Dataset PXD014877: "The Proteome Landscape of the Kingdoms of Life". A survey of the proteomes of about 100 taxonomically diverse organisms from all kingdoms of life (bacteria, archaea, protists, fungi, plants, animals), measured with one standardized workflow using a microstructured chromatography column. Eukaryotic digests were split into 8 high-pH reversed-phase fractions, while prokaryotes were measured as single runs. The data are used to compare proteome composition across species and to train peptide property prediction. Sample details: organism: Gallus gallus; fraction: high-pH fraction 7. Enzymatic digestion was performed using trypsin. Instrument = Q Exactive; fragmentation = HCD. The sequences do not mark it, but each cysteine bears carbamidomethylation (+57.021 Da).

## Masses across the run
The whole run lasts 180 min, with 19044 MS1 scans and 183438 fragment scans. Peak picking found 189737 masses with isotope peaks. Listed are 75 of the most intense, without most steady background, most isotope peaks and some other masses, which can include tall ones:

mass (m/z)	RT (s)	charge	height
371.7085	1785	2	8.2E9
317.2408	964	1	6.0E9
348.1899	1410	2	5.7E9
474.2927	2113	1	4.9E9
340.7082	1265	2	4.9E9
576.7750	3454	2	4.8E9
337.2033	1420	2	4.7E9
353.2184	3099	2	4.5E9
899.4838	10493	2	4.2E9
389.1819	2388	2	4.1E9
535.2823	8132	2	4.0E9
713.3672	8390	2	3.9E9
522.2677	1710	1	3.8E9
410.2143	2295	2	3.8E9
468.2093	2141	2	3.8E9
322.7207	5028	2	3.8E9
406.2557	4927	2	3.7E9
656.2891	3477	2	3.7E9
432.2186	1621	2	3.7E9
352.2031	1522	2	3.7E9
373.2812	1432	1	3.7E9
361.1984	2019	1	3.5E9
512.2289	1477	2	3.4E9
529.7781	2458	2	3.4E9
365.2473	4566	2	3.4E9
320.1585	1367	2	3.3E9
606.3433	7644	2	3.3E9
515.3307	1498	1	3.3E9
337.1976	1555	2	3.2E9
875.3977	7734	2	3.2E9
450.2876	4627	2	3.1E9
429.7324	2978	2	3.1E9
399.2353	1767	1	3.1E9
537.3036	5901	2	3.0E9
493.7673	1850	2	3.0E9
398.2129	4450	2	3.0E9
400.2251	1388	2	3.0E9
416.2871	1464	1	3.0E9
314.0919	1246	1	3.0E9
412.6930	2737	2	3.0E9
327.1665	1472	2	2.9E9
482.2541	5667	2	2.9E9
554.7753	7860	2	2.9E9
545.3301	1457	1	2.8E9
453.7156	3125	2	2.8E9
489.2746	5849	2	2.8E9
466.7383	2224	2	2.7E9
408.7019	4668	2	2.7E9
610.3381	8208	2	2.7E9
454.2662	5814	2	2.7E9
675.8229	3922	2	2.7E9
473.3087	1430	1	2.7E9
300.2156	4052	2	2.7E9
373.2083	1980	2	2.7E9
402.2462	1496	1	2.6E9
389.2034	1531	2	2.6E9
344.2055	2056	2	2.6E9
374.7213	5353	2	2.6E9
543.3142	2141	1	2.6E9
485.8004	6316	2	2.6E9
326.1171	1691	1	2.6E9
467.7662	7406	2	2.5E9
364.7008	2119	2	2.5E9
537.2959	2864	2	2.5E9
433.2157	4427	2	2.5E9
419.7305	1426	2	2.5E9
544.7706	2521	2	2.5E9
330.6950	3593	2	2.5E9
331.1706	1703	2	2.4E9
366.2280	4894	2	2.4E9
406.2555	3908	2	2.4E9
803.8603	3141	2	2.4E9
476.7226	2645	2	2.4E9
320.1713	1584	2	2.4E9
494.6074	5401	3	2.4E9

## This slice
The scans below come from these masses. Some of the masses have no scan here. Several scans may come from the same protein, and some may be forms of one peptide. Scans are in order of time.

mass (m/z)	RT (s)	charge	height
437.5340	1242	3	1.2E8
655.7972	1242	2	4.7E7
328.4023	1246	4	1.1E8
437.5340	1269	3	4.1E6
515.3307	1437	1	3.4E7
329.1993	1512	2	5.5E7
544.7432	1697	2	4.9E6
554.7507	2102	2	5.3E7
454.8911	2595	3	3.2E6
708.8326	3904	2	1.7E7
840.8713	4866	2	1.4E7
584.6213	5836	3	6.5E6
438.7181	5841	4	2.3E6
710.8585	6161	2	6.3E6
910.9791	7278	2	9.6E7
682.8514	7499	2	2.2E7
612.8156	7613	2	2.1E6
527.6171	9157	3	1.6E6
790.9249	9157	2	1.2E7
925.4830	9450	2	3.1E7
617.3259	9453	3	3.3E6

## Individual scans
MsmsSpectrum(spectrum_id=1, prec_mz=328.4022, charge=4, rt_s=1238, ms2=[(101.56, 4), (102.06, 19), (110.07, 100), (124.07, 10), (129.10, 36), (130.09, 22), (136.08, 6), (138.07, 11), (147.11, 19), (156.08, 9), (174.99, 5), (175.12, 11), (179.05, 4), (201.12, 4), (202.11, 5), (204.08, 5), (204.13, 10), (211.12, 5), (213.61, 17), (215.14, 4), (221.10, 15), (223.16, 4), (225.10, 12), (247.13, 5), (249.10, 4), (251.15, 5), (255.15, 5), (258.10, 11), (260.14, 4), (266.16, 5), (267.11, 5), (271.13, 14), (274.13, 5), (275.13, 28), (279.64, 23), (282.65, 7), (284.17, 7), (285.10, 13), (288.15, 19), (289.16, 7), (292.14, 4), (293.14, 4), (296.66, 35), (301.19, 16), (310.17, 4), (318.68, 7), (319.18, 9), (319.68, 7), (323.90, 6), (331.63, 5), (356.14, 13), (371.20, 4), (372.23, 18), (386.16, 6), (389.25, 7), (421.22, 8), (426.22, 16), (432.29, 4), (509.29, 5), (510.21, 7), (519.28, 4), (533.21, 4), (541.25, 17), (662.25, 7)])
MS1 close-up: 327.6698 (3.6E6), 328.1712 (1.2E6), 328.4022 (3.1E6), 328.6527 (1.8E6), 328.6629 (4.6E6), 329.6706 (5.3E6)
Top hit: HHEEEIDHHK
Match confidence: confident
Peak labels:
  147.11 y1
  284.17 y2
  211.12 y3 2+
  275.13 b2
  138.07 b2 2+
  533.21 b4
  267.11 b4 2+
  662.25 b5
  331.63 b5 2+
  129.10 y1-H2O
  130.09 y1-NH3
  266.16 y2-H2O
  386.16 b3-H2O
  247.13 a2
  323.90 p-H2O 4+
  102.06 imm E
  110.07 imm H

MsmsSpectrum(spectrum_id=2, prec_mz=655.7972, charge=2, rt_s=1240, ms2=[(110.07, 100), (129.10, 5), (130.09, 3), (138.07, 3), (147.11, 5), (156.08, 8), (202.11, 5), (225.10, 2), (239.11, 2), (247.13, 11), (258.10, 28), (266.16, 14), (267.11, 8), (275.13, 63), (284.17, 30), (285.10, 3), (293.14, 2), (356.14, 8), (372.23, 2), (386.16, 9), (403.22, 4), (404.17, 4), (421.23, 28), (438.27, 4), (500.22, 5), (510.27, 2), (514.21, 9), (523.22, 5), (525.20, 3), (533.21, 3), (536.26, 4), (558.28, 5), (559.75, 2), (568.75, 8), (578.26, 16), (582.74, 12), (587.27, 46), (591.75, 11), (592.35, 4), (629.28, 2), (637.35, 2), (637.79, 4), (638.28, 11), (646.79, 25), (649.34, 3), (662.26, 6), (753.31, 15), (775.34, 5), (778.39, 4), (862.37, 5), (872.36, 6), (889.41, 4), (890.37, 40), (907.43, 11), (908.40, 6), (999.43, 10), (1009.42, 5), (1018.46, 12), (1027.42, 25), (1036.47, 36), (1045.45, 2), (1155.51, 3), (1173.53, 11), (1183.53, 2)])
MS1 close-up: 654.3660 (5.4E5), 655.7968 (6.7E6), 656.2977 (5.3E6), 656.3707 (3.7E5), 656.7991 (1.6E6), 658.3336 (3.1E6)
Same neutral mass as scan 1, in a different charge state and at about the same time. The peaks in common include that scan's b2, b4, b5, y1 and y2.
Top hit: HHEEEIDHHK
Match confidence: confident
Peak labels:
  147.11 y1
  284.17 y2
  421.23 y3
  536.26 y4
  649.34 y5
  778.39 y6
  907.43 y7
  1036.47 y8
  1173.53 y9
  587.27 y9 2+
  275.13 b2
  404.17 b3
  533.21 b4
  662.26 b5
  775.34 b6
  890.37 b7
  1027.42 b8
  514.21 b8 2+
  582.74 b9 2+
  129.10 y1-H2O
  130.09 y1-NH3
  266.16 y2-H2O
  403.22 y3-H2O
  889.41 y7-H2O
  1018.46 y8-H2O
  1155.51 y9-H2O
  578.26 y9-H2O 2+
  386.16 b3-H2O
  872.36 b7-H2O
  1009.42 b8-H2O
  247.13 a2
  862.37 a7
  999.43 a8
  646.79 p-H2O 2+
  239.11 internal HE-CO
  267.11 internal HE
  525.20 internal HEEE
  110.07 imm H

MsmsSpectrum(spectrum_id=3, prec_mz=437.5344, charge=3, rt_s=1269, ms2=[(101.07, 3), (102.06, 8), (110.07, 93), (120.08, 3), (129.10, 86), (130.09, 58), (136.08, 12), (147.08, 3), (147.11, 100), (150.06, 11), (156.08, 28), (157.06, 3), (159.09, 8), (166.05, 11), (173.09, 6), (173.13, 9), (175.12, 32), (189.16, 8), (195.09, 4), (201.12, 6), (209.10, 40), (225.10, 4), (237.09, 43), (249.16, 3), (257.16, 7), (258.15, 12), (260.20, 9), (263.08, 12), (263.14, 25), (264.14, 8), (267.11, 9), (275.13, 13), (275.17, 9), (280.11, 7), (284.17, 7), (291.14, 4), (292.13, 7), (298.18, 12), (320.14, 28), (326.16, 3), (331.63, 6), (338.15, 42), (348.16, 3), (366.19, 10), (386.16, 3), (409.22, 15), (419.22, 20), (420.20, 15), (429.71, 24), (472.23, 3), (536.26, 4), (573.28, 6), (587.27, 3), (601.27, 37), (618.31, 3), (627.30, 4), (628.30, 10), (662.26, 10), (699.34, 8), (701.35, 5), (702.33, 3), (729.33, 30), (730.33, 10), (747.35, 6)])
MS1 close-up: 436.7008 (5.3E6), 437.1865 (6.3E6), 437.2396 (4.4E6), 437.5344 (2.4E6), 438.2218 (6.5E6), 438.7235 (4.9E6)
The same neutral mass as scan 2, at another charge and at about the same time. The peaks in common include that scan's b2, b5, y1, y2, y4 and y9 2+.
Top hit: HHEEEIDHHK
Match confidence: confident
Peak labels:
  147.11 y1
  284.17 y2
  536.26 y4
  587.27 y9 2+
  275.13 b2
  267.11 b4 2+
  662.26 b5
  331.63 b5 2+
  129.10 y1-H2O
  130.09 y1-NH3
  386.16 b3-H2O
  102.06 imm E
  110.07 imm H

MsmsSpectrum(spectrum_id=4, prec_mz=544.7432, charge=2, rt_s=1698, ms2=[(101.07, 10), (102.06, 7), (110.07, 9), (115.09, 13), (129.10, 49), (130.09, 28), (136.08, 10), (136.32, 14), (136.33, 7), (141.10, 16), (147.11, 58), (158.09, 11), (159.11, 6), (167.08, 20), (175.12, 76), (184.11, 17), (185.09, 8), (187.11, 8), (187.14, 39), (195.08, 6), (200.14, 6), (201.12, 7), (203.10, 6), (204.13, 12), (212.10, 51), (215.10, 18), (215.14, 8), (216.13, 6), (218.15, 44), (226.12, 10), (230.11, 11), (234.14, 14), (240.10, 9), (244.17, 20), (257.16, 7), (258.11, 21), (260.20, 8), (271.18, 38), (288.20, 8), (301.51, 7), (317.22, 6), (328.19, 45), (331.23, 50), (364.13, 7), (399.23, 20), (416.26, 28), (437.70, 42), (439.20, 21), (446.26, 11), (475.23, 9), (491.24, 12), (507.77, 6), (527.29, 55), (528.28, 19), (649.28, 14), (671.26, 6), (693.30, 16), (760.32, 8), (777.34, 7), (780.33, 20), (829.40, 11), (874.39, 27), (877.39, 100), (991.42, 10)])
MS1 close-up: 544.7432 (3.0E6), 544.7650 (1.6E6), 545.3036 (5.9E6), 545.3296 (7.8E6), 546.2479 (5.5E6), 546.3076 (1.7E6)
Top hit: PNPSSDMNAR
Match confidence: confident
Peak labels:
  175.12 y1
  491.24 y4
  693.30 y6
  780.33 y7
  877.39 y8
  439.20 y8 2+
  991.42 y9
  212.10 b2
  158.09 y1-NH3
  195.08 b2-NH3
  184.11 a2

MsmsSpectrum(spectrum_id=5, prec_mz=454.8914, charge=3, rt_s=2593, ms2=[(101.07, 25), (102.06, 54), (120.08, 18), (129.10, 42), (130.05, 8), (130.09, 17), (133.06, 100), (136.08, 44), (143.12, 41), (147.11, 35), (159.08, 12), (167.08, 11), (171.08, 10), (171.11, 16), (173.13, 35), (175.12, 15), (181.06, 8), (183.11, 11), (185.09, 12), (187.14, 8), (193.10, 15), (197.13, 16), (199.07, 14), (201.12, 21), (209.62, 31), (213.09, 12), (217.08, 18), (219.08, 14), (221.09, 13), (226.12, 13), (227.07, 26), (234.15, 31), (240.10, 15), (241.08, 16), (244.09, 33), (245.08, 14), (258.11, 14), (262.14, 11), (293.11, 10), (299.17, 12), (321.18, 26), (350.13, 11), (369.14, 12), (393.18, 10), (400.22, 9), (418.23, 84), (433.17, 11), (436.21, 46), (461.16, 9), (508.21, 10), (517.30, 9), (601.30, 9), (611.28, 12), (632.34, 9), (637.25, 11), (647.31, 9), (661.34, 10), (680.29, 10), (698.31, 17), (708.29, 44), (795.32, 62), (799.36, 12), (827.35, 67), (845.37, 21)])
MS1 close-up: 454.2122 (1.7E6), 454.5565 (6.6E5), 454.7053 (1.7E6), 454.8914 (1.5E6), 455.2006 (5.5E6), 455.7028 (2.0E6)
Top hit: EDLRDSEVPSSK at M+1
Match confidence: confident
Peak labels:
  147.11 y1
  234.15 y2
  321.18 y3
  418.23 y4
  209.62 y4 2+
  517.30 y5
  245.08 b2
  845.37 b7
  129.10 y1-H2O
  130.09 y1-NH3
  400.22 y4-H2O
  227.07 b2-H2O
  611.28 b5-H2O
  698.31 b6-H2O
  827.35 b7-H2O
  102.06 a1
  217.08 a2

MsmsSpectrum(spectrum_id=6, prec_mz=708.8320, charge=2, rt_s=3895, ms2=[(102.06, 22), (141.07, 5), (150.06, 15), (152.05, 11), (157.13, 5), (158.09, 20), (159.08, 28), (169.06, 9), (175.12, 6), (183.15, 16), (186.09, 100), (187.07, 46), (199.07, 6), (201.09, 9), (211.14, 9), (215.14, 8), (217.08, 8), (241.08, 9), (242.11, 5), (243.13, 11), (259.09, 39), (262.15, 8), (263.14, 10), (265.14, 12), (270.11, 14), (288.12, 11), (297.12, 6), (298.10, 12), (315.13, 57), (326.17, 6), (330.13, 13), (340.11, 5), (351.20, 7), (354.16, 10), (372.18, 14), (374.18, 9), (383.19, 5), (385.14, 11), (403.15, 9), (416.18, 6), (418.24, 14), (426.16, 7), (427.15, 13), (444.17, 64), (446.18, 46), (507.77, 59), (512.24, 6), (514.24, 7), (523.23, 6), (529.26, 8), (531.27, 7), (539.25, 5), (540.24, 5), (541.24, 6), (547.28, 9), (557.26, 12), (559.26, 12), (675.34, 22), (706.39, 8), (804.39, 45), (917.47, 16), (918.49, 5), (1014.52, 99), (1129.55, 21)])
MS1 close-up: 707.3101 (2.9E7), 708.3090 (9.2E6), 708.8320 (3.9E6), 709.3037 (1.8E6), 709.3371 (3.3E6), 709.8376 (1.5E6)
Top hit: DATDPIEQEGVSR
Match confidence: confident
Peak labels:
  175.12 y1
  262.15 y2
  418.24 y4
  547.28 y5
  675.34 y6
  804.39 y7
  917.47 y8
  1014.52 y9
  507.77 y9 2+
  1129.55 y10
  187.07 b2
  288.12 b3
  403.15 b4
  158.09 y1-NH3
  169.06 b2-H2O
  270.11 b3-H2O
  385.14 b4-H2O
  159.08 a2
  183.15 internal PI-CO
  199.07 internal TD-H2O
  211.14 internal PI
  215.14 internal IE-CO
  217.08 internal TD
  243.13 internal IE
  297.12 internal QEG-H2O
  315.13 internal QEG
  326.17 internal DPI
  444.17 internal EQEG
  102.06 imm E

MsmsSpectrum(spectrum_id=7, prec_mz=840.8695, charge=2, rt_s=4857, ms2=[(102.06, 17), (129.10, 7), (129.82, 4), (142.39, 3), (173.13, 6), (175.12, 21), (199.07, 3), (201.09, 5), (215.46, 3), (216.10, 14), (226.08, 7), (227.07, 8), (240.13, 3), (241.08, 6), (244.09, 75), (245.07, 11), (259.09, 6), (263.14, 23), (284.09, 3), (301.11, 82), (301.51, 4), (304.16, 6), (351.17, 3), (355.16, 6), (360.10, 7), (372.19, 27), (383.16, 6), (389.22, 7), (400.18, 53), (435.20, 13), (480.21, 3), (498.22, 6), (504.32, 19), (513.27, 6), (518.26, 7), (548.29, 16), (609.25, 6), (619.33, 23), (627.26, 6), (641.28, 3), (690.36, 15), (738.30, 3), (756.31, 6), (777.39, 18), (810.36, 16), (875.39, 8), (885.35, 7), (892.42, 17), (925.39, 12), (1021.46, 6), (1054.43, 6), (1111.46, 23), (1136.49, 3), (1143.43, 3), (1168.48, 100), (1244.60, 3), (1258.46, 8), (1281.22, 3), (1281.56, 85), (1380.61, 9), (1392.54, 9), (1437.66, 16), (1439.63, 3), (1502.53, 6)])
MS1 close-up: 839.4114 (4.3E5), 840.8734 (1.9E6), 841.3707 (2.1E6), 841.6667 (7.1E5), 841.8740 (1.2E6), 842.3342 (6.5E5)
Top hit: NEGVIGGEDYEEVDR
Match confidence: confident
Peak labels:
  175.12 y1
  389.22 y3
  518.26 y4
  810.36 y6
  925.39 y7
  1054.43 y8
  1111.46 y9
  1168.48 y10
  1281.56 y11
  1437.66 y13
  244.09 b2
  301.11 b3
  400.18 b4
  513.27 b5
  372.19 y3-NH3
  226.08 b2-H2O
  227.07 b2-NH3
  284.09 b3-NH3
  383.16 b4-NH3
  216.10 a2
  241.08 internal EE-H2O
  259.09 internal EE
  102.06 imm E

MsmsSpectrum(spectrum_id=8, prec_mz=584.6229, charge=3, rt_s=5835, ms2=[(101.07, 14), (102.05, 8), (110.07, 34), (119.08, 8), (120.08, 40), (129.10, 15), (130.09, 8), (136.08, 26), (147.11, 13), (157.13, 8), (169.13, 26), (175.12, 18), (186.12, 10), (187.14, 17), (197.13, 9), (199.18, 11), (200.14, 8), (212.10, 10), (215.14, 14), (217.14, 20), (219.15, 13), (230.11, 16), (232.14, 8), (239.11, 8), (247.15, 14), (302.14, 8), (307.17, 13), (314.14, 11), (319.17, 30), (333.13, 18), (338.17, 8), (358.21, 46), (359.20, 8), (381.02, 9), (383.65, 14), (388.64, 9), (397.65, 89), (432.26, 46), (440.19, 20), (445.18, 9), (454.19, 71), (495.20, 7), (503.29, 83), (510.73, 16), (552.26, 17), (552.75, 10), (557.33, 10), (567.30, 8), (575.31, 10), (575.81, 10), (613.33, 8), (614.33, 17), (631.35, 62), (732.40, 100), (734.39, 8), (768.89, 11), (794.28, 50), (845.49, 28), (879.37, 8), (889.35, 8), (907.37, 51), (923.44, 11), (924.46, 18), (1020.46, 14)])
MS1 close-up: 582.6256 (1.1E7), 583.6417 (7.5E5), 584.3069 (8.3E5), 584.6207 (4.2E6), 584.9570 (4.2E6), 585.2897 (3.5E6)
Top hit: HTHCEELLTQALSGR
Match confidence: confident
Peak labels:
  175.12 y1
  232.14 y2
  319.17 y3
  432.26 y4
  503.29 y5
  631.35 y6
  732.40 y7
  845.49 y8
  333.13 b5 2+
  794.28 b6
  397.65 b6 2+
  907.37 b7
  454.19 b7 2+
  1020.46 b8
  510.73 b8 2+
  302.14 y3-NH3
  614.33 y6-NH3
  307.17 y6-H2O 2+
  388.64 b6-H2O 2+
  445.18 b7-H2O 2+
  552.26 b9-H2O 2+
  879.37 a7
  187.14 internal LT-CO
  197.13 internal LT-H2O
  212.10 internal TQ-H2O
  215.14 internal LT
  230.11 internal TQ
  101.07 imm Q
  102.05 imm E
  110.07 imm H

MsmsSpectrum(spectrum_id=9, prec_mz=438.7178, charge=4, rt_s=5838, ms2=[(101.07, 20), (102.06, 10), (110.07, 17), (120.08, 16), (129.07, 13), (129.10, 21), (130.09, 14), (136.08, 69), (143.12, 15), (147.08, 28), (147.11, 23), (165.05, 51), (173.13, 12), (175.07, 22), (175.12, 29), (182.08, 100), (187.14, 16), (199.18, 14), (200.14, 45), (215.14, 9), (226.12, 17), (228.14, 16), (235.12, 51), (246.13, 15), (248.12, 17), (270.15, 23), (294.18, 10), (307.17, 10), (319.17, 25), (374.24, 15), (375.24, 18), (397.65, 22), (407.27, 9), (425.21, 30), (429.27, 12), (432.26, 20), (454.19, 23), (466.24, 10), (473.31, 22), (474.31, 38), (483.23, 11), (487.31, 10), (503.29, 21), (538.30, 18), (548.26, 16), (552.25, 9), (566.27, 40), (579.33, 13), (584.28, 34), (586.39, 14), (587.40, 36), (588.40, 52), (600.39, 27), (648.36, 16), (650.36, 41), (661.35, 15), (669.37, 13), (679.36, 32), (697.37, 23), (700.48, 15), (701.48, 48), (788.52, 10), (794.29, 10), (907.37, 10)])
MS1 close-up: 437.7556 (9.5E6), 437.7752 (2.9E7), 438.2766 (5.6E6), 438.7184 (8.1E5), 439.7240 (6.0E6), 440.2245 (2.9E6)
Same neutral mass as scan 8, in a different charge state and at about the same time. The peaks in common include scan 8's b6, b6 2+, b7, b7 2+, y1, y3, y4 and y5.
Top hit: HTHCEELLTQALSGR
Match confidence: fairly confident
Peak labels:
  175.12 y1
  319.17 y3
  432.26 y4
  503.29 y5
  794.29 b6
  397.65 b6 2+
  907.37 b7
  454.19 b7 2+
  552.25 b9-H2O 2+
  101.07 imm Q
  102.06 imm E
  110.07 imm H

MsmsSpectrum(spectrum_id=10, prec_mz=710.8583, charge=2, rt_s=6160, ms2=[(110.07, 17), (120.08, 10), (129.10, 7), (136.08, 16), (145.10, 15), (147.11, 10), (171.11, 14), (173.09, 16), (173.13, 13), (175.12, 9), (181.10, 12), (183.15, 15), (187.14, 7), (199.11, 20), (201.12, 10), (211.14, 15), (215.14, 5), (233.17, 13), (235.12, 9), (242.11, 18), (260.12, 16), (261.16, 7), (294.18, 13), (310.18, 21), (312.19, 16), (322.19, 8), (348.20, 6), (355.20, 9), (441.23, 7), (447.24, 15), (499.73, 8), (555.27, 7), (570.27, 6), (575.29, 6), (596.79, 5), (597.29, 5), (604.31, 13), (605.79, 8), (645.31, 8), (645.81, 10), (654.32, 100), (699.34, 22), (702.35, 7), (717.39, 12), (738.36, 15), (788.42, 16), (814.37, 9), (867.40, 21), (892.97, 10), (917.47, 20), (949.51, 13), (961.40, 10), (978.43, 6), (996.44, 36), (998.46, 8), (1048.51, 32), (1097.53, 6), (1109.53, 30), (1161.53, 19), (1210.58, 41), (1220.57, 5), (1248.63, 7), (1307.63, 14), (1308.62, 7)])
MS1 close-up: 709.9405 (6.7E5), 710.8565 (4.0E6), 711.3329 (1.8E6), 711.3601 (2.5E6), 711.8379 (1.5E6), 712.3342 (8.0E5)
Top hit: TASIMEALNQQSK
Match confidence: confident
Peak labels:
  147.11 y1
  604.31 y5
  717.39 y6
  788.42 y7
  917.47 y8
  1048.51 y9
  1248.63 y11
  173.09 b2
  260.12 b3
  129.10 y1-H2O
  242.11 b3-H2O
  355.20 b4-H2O
  145.10 a2
  702.35 p-NH3 2+
Probably mixed in: LFSLM(ox)DPNSPER [z=2] - y1 175.12, b2 261.16, y6 699.34, y7 814.37, y8 961.40, y10 1161.53

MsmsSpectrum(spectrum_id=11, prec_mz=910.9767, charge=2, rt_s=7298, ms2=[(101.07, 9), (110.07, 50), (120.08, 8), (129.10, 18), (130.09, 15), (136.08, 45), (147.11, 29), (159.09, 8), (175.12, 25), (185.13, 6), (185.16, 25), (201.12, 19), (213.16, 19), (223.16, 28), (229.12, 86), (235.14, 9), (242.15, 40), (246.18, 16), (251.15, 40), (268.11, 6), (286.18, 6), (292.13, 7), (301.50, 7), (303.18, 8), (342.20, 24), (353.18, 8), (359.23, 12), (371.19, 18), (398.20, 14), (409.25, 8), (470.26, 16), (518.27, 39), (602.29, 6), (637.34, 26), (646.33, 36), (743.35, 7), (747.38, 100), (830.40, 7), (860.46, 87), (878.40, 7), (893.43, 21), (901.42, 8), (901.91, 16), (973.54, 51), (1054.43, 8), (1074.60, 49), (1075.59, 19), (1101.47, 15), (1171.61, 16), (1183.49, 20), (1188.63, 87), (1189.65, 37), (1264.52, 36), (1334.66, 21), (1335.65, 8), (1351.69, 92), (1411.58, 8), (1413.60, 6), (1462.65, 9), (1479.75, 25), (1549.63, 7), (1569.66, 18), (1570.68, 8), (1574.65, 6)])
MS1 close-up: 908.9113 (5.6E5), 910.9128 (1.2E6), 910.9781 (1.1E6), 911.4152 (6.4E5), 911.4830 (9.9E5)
Top hit: unidentified

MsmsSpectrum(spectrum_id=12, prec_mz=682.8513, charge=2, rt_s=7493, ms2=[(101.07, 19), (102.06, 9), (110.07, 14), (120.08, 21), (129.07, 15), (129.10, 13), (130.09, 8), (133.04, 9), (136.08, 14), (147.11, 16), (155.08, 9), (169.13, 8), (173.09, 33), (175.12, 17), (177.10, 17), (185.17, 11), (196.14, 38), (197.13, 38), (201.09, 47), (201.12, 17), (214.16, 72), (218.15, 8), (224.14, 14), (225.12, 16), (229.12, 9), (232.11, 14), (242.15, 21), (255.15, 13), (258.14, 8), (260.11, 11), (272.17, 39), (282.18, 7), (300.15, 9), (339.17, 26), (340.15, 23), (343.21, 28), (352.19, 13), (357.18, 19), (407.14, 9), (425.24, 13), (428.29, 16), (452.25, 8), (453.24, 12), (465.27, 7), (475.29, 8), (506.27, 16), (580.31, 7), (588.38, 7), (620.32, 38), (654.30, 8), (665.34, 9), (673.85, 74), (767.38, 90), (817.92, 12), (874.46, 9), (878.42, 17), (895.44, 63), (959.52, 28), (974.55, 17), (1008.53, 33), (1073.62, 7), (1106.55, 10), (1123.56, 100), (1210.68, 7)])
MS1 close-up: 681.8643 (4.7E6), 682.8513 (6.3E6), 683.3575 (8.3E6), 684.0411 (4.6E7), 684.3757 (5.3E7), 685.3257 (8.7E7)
Top hit: QIDLQFNYAPR
Match confidence: fairly confident
Peak labels:
  175.12 y1
  272.17 y2
  343.21 y3
  506.27 y4
  620.32 y5
  767.38 y6
  895.44 y7
  1008.53 y8
  1123.56 y9
  242.15 b2
  357.18 b3
  255.15 y2-NH3
  878.42 y7-NH3
  224.14 b2-H2O
  225.12 b2-NH3
  339.17 b3-H2O
  340.15 b3-NH3
  452.25 b4-H2O
  453.24 b4-NH3
  580.31 b5-H2O
  101.07 a1
  214.16 a2
  673.85 p-H2O 2+
  201.12 internal ID-CO
  229.12 internal ID
  120.08 imm F
  136.08 imm Y

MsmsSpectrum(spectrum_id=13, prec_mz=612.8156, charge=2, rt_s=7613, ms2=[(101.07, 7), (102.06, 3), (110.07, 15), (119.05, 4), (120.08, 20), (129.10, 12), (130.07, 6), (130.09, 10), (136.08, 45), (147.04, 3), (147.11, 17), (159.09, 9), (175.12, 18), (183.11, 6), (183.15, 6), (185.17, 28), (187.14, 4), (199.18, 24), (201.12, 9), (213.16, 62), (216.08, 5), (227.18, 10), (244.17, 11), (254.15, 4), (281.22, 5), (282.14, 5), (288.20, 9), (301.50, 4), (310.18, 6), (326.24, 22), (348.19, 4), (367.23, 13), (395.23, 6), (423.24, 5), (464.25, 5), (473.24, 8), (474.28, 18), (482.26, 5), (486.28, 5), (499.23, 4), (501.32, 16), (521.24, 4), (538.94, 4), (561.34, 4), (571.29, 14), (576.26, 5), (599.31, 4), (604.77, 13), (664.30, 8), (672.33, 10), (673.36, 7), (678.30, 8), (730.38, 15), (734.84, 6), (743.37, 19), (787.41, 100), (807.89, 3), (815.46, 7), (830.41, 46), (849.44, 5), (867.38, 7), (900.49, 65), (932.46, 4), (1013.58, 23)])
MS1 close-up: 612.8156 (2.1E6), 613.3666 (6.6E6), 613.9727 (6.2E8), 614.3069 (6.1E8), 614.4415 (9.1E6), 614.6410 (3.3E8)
Top hit: (pyro)-QGLISAAQYYK
Match confidence: confident
Peak labels:
  147.11 y1
  310.18 y2
  473.24 y3
  672.33 y5
  743.37 y6
  830.41 y7
  282.14 b3
  395.23 b4
  482.26 b5
  129.10 y1-H2O
  130.09 y1-NH3
  464.25 b5-H2O
  254.15 a3
  367.23 a4
  101.07 imm Q
  136.08 imm Y

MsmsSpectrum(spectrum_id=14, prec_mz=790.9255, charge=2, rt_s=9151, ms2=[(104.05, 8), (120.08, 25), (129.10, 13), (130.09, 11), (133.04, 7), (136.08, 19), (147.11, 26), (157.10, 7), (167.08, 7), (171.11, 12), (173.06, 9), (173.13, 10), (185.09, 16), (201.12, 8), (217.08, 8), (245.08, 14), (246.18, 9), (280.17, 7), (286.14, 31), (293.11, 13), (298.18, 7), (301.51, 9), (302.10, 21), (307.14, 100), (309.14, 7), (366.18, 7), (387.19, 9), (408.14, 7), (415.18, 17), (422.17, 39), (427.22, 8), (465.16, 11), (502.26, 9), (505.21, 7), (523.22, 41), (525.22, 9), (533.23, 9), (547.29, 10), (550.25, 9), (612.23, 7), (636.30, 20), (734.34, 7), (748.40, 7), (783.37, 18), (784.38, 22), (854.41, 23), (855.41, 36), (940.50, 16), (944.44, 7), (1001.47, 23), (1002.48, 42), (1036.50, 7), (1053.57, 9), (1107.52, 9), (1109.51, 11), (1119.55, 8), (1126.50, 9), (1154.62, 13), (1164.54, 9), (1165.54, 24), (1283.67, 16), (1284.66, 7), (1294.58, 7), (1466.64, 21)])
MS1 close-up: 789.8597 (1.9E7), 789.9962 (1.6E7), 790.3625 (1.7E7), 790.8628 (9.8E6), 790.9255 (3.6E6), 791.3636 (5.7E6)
Top hit: PSIETLSTDLYTIK
Match confidence: confident
Peak labels:
  147.11 y1
  940.50 y8
  1053.57 y9
  1154.62 y10
  1283.67 y11
  185.09 b2
  298.18 b3
  427.22 b4
  129.10 y1-H2O
  130.09 y1-NH3
  167.08 b2-H2O
  280.17 b3-H2O
  157.10 a2
  136.08 imm Y

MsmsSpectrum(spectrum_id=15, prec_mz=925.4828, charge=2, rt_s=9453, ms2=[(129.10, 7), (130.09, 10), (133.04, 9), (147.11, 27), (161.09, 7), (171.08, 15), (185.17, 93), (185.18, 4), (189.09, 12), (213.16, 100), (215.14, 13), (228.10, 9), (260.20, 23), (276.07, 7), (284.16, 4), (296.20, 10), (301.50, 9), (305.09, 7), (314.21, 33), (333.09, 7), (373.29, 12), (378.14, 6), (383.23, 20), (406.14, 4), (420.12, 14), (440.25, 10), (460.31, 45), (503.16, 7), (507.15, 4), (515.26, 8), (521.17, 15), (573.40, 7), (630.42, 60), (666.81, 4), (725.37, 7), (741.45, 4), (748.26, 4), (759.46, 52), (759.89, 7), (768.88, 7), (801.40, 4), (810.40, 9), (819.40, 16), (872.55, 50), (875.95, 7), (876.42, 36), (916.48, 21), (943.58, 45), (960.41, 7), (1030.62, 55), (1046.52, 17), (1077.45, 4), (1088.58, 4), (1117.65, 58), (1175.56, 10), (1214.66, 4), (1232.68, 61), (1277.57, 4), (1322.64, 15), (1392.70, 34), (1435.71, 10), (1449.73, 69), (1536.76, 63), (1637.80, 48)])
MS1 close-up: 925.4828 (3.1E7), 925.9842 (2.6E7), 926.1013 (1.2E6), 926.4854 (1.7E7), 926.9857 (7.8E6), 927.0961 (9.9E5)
Top hit: VLTSGCDSSALEGLSLIK
Match confidence: confident
Peak labels:
  147.11 y1
  260.20 y2
  460.31 y4
  573.40 y5
  630.42 y6
  759.46 y7
  872.55 y8
  943.58 y9
  1030.62 y10
  1117.65 y11
  1232.68 y12
  1392.70 y13
  1449.73 y14
  725.37 y14 2+
  1536.76 y15
  768.88 y15 2+
  1637.80 y16
  819.40 y16 2+
  875.95 y17 2+
  213.16 b2
  314.21 b3
  1277.57 b13
  129.10 y1-H2O
  130.09 y1-NH3
  741.45 y7-H2O
  1214.66 y12-H2O
  810.40 y16-H2O 2+
  296.20 b3-H2O
  383.23 b4-H2O
  440.25 b5-H2O
  960.41 b10-H2O
  185.17 a2
  916.48 p-H2O 2+
  161.09 internal TS-CO
  171.08 internal TS-H2O
  189.09 internal TS
  215.14 internal LT
  276.07 internal CD
  305.09 internal SGC
  333.09 internal GCD
  406.14 internal TSGC
  420.12 internal SGCD
  133.04 imm C(cam)

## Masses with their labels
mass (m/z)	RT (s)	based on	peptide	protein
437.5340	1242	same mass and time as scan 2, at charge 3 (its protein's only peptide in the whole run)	HHEEEIDHHK	atp5if1a (rests on one peptide)
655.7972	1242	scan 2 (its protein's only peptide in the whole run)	HHEEEIDHHK	atp5if1a (rests on one peptide)
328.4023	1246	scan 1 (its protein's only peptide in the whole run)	HHEEEIDHHK	atp5if1a (rests on one peptide)
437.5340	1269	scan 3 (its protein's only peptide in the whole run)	HHEEEIDHHK	atp5if1a (rests on one peptide)
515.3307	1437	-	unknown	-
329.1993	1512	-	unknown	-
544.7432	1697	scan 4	PNPSSDMNAR	ASAP2
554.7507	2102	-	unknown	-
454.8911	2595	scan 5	EDLRDSEVPSSK at M+1	ZNF598
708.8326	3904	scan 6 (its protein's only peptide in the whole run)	DATDPIEQEGVSR	GTPBP3 (rests on one peptide)
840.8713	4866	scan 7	NEGVIGGEDYEEVDR	ZNF598
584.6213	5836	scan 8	HTHCEELLTQALSGR	ASAP2
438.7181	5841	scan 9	HTHCEELLTQALSGR	ASAP2
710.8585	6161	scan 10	TASIMEALNQQSK	ASAP2
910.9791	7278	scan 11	unknown	-
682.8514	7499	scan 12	QIDLQFNYAPR	ZNF598
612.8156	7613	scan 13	(pyro)-QGLISAAQYYK	ZNF598
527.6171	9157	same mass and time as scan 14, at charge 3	PSIETLSTDLYTIK	ASAP2
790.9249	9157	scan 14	PSIETLSTDLYTIK	ASAP2
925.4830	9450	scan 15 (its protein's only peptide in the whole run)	VLTSGCDSSALEGLSLIK	CUTC (rests on one peptide)
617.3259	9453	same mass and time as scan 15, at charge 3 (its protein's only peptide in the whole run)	VLTSGCDSSALEGLSLIK	CUTC (rests on one peptide)

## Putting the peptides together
- Scans 4, 8, 9, 10 and 14: 4 peptides of ArfGAP with SH3 domain, ankyrin repeat and PH domain 2 (ASAP2, A0A8V0X8U3). These scans cover residues 243-256, 516-525, 669-683 and 866-878 of its 1034 residues.
- Scans 5, 7, 12 and 13: 4 peptides of RING-type E3 ubiquitin transferase (ZNF598, A0A8V0YZ50). These scans cover residues 274-284, 289-303, 383-394 and 776-786 of its 891 residues.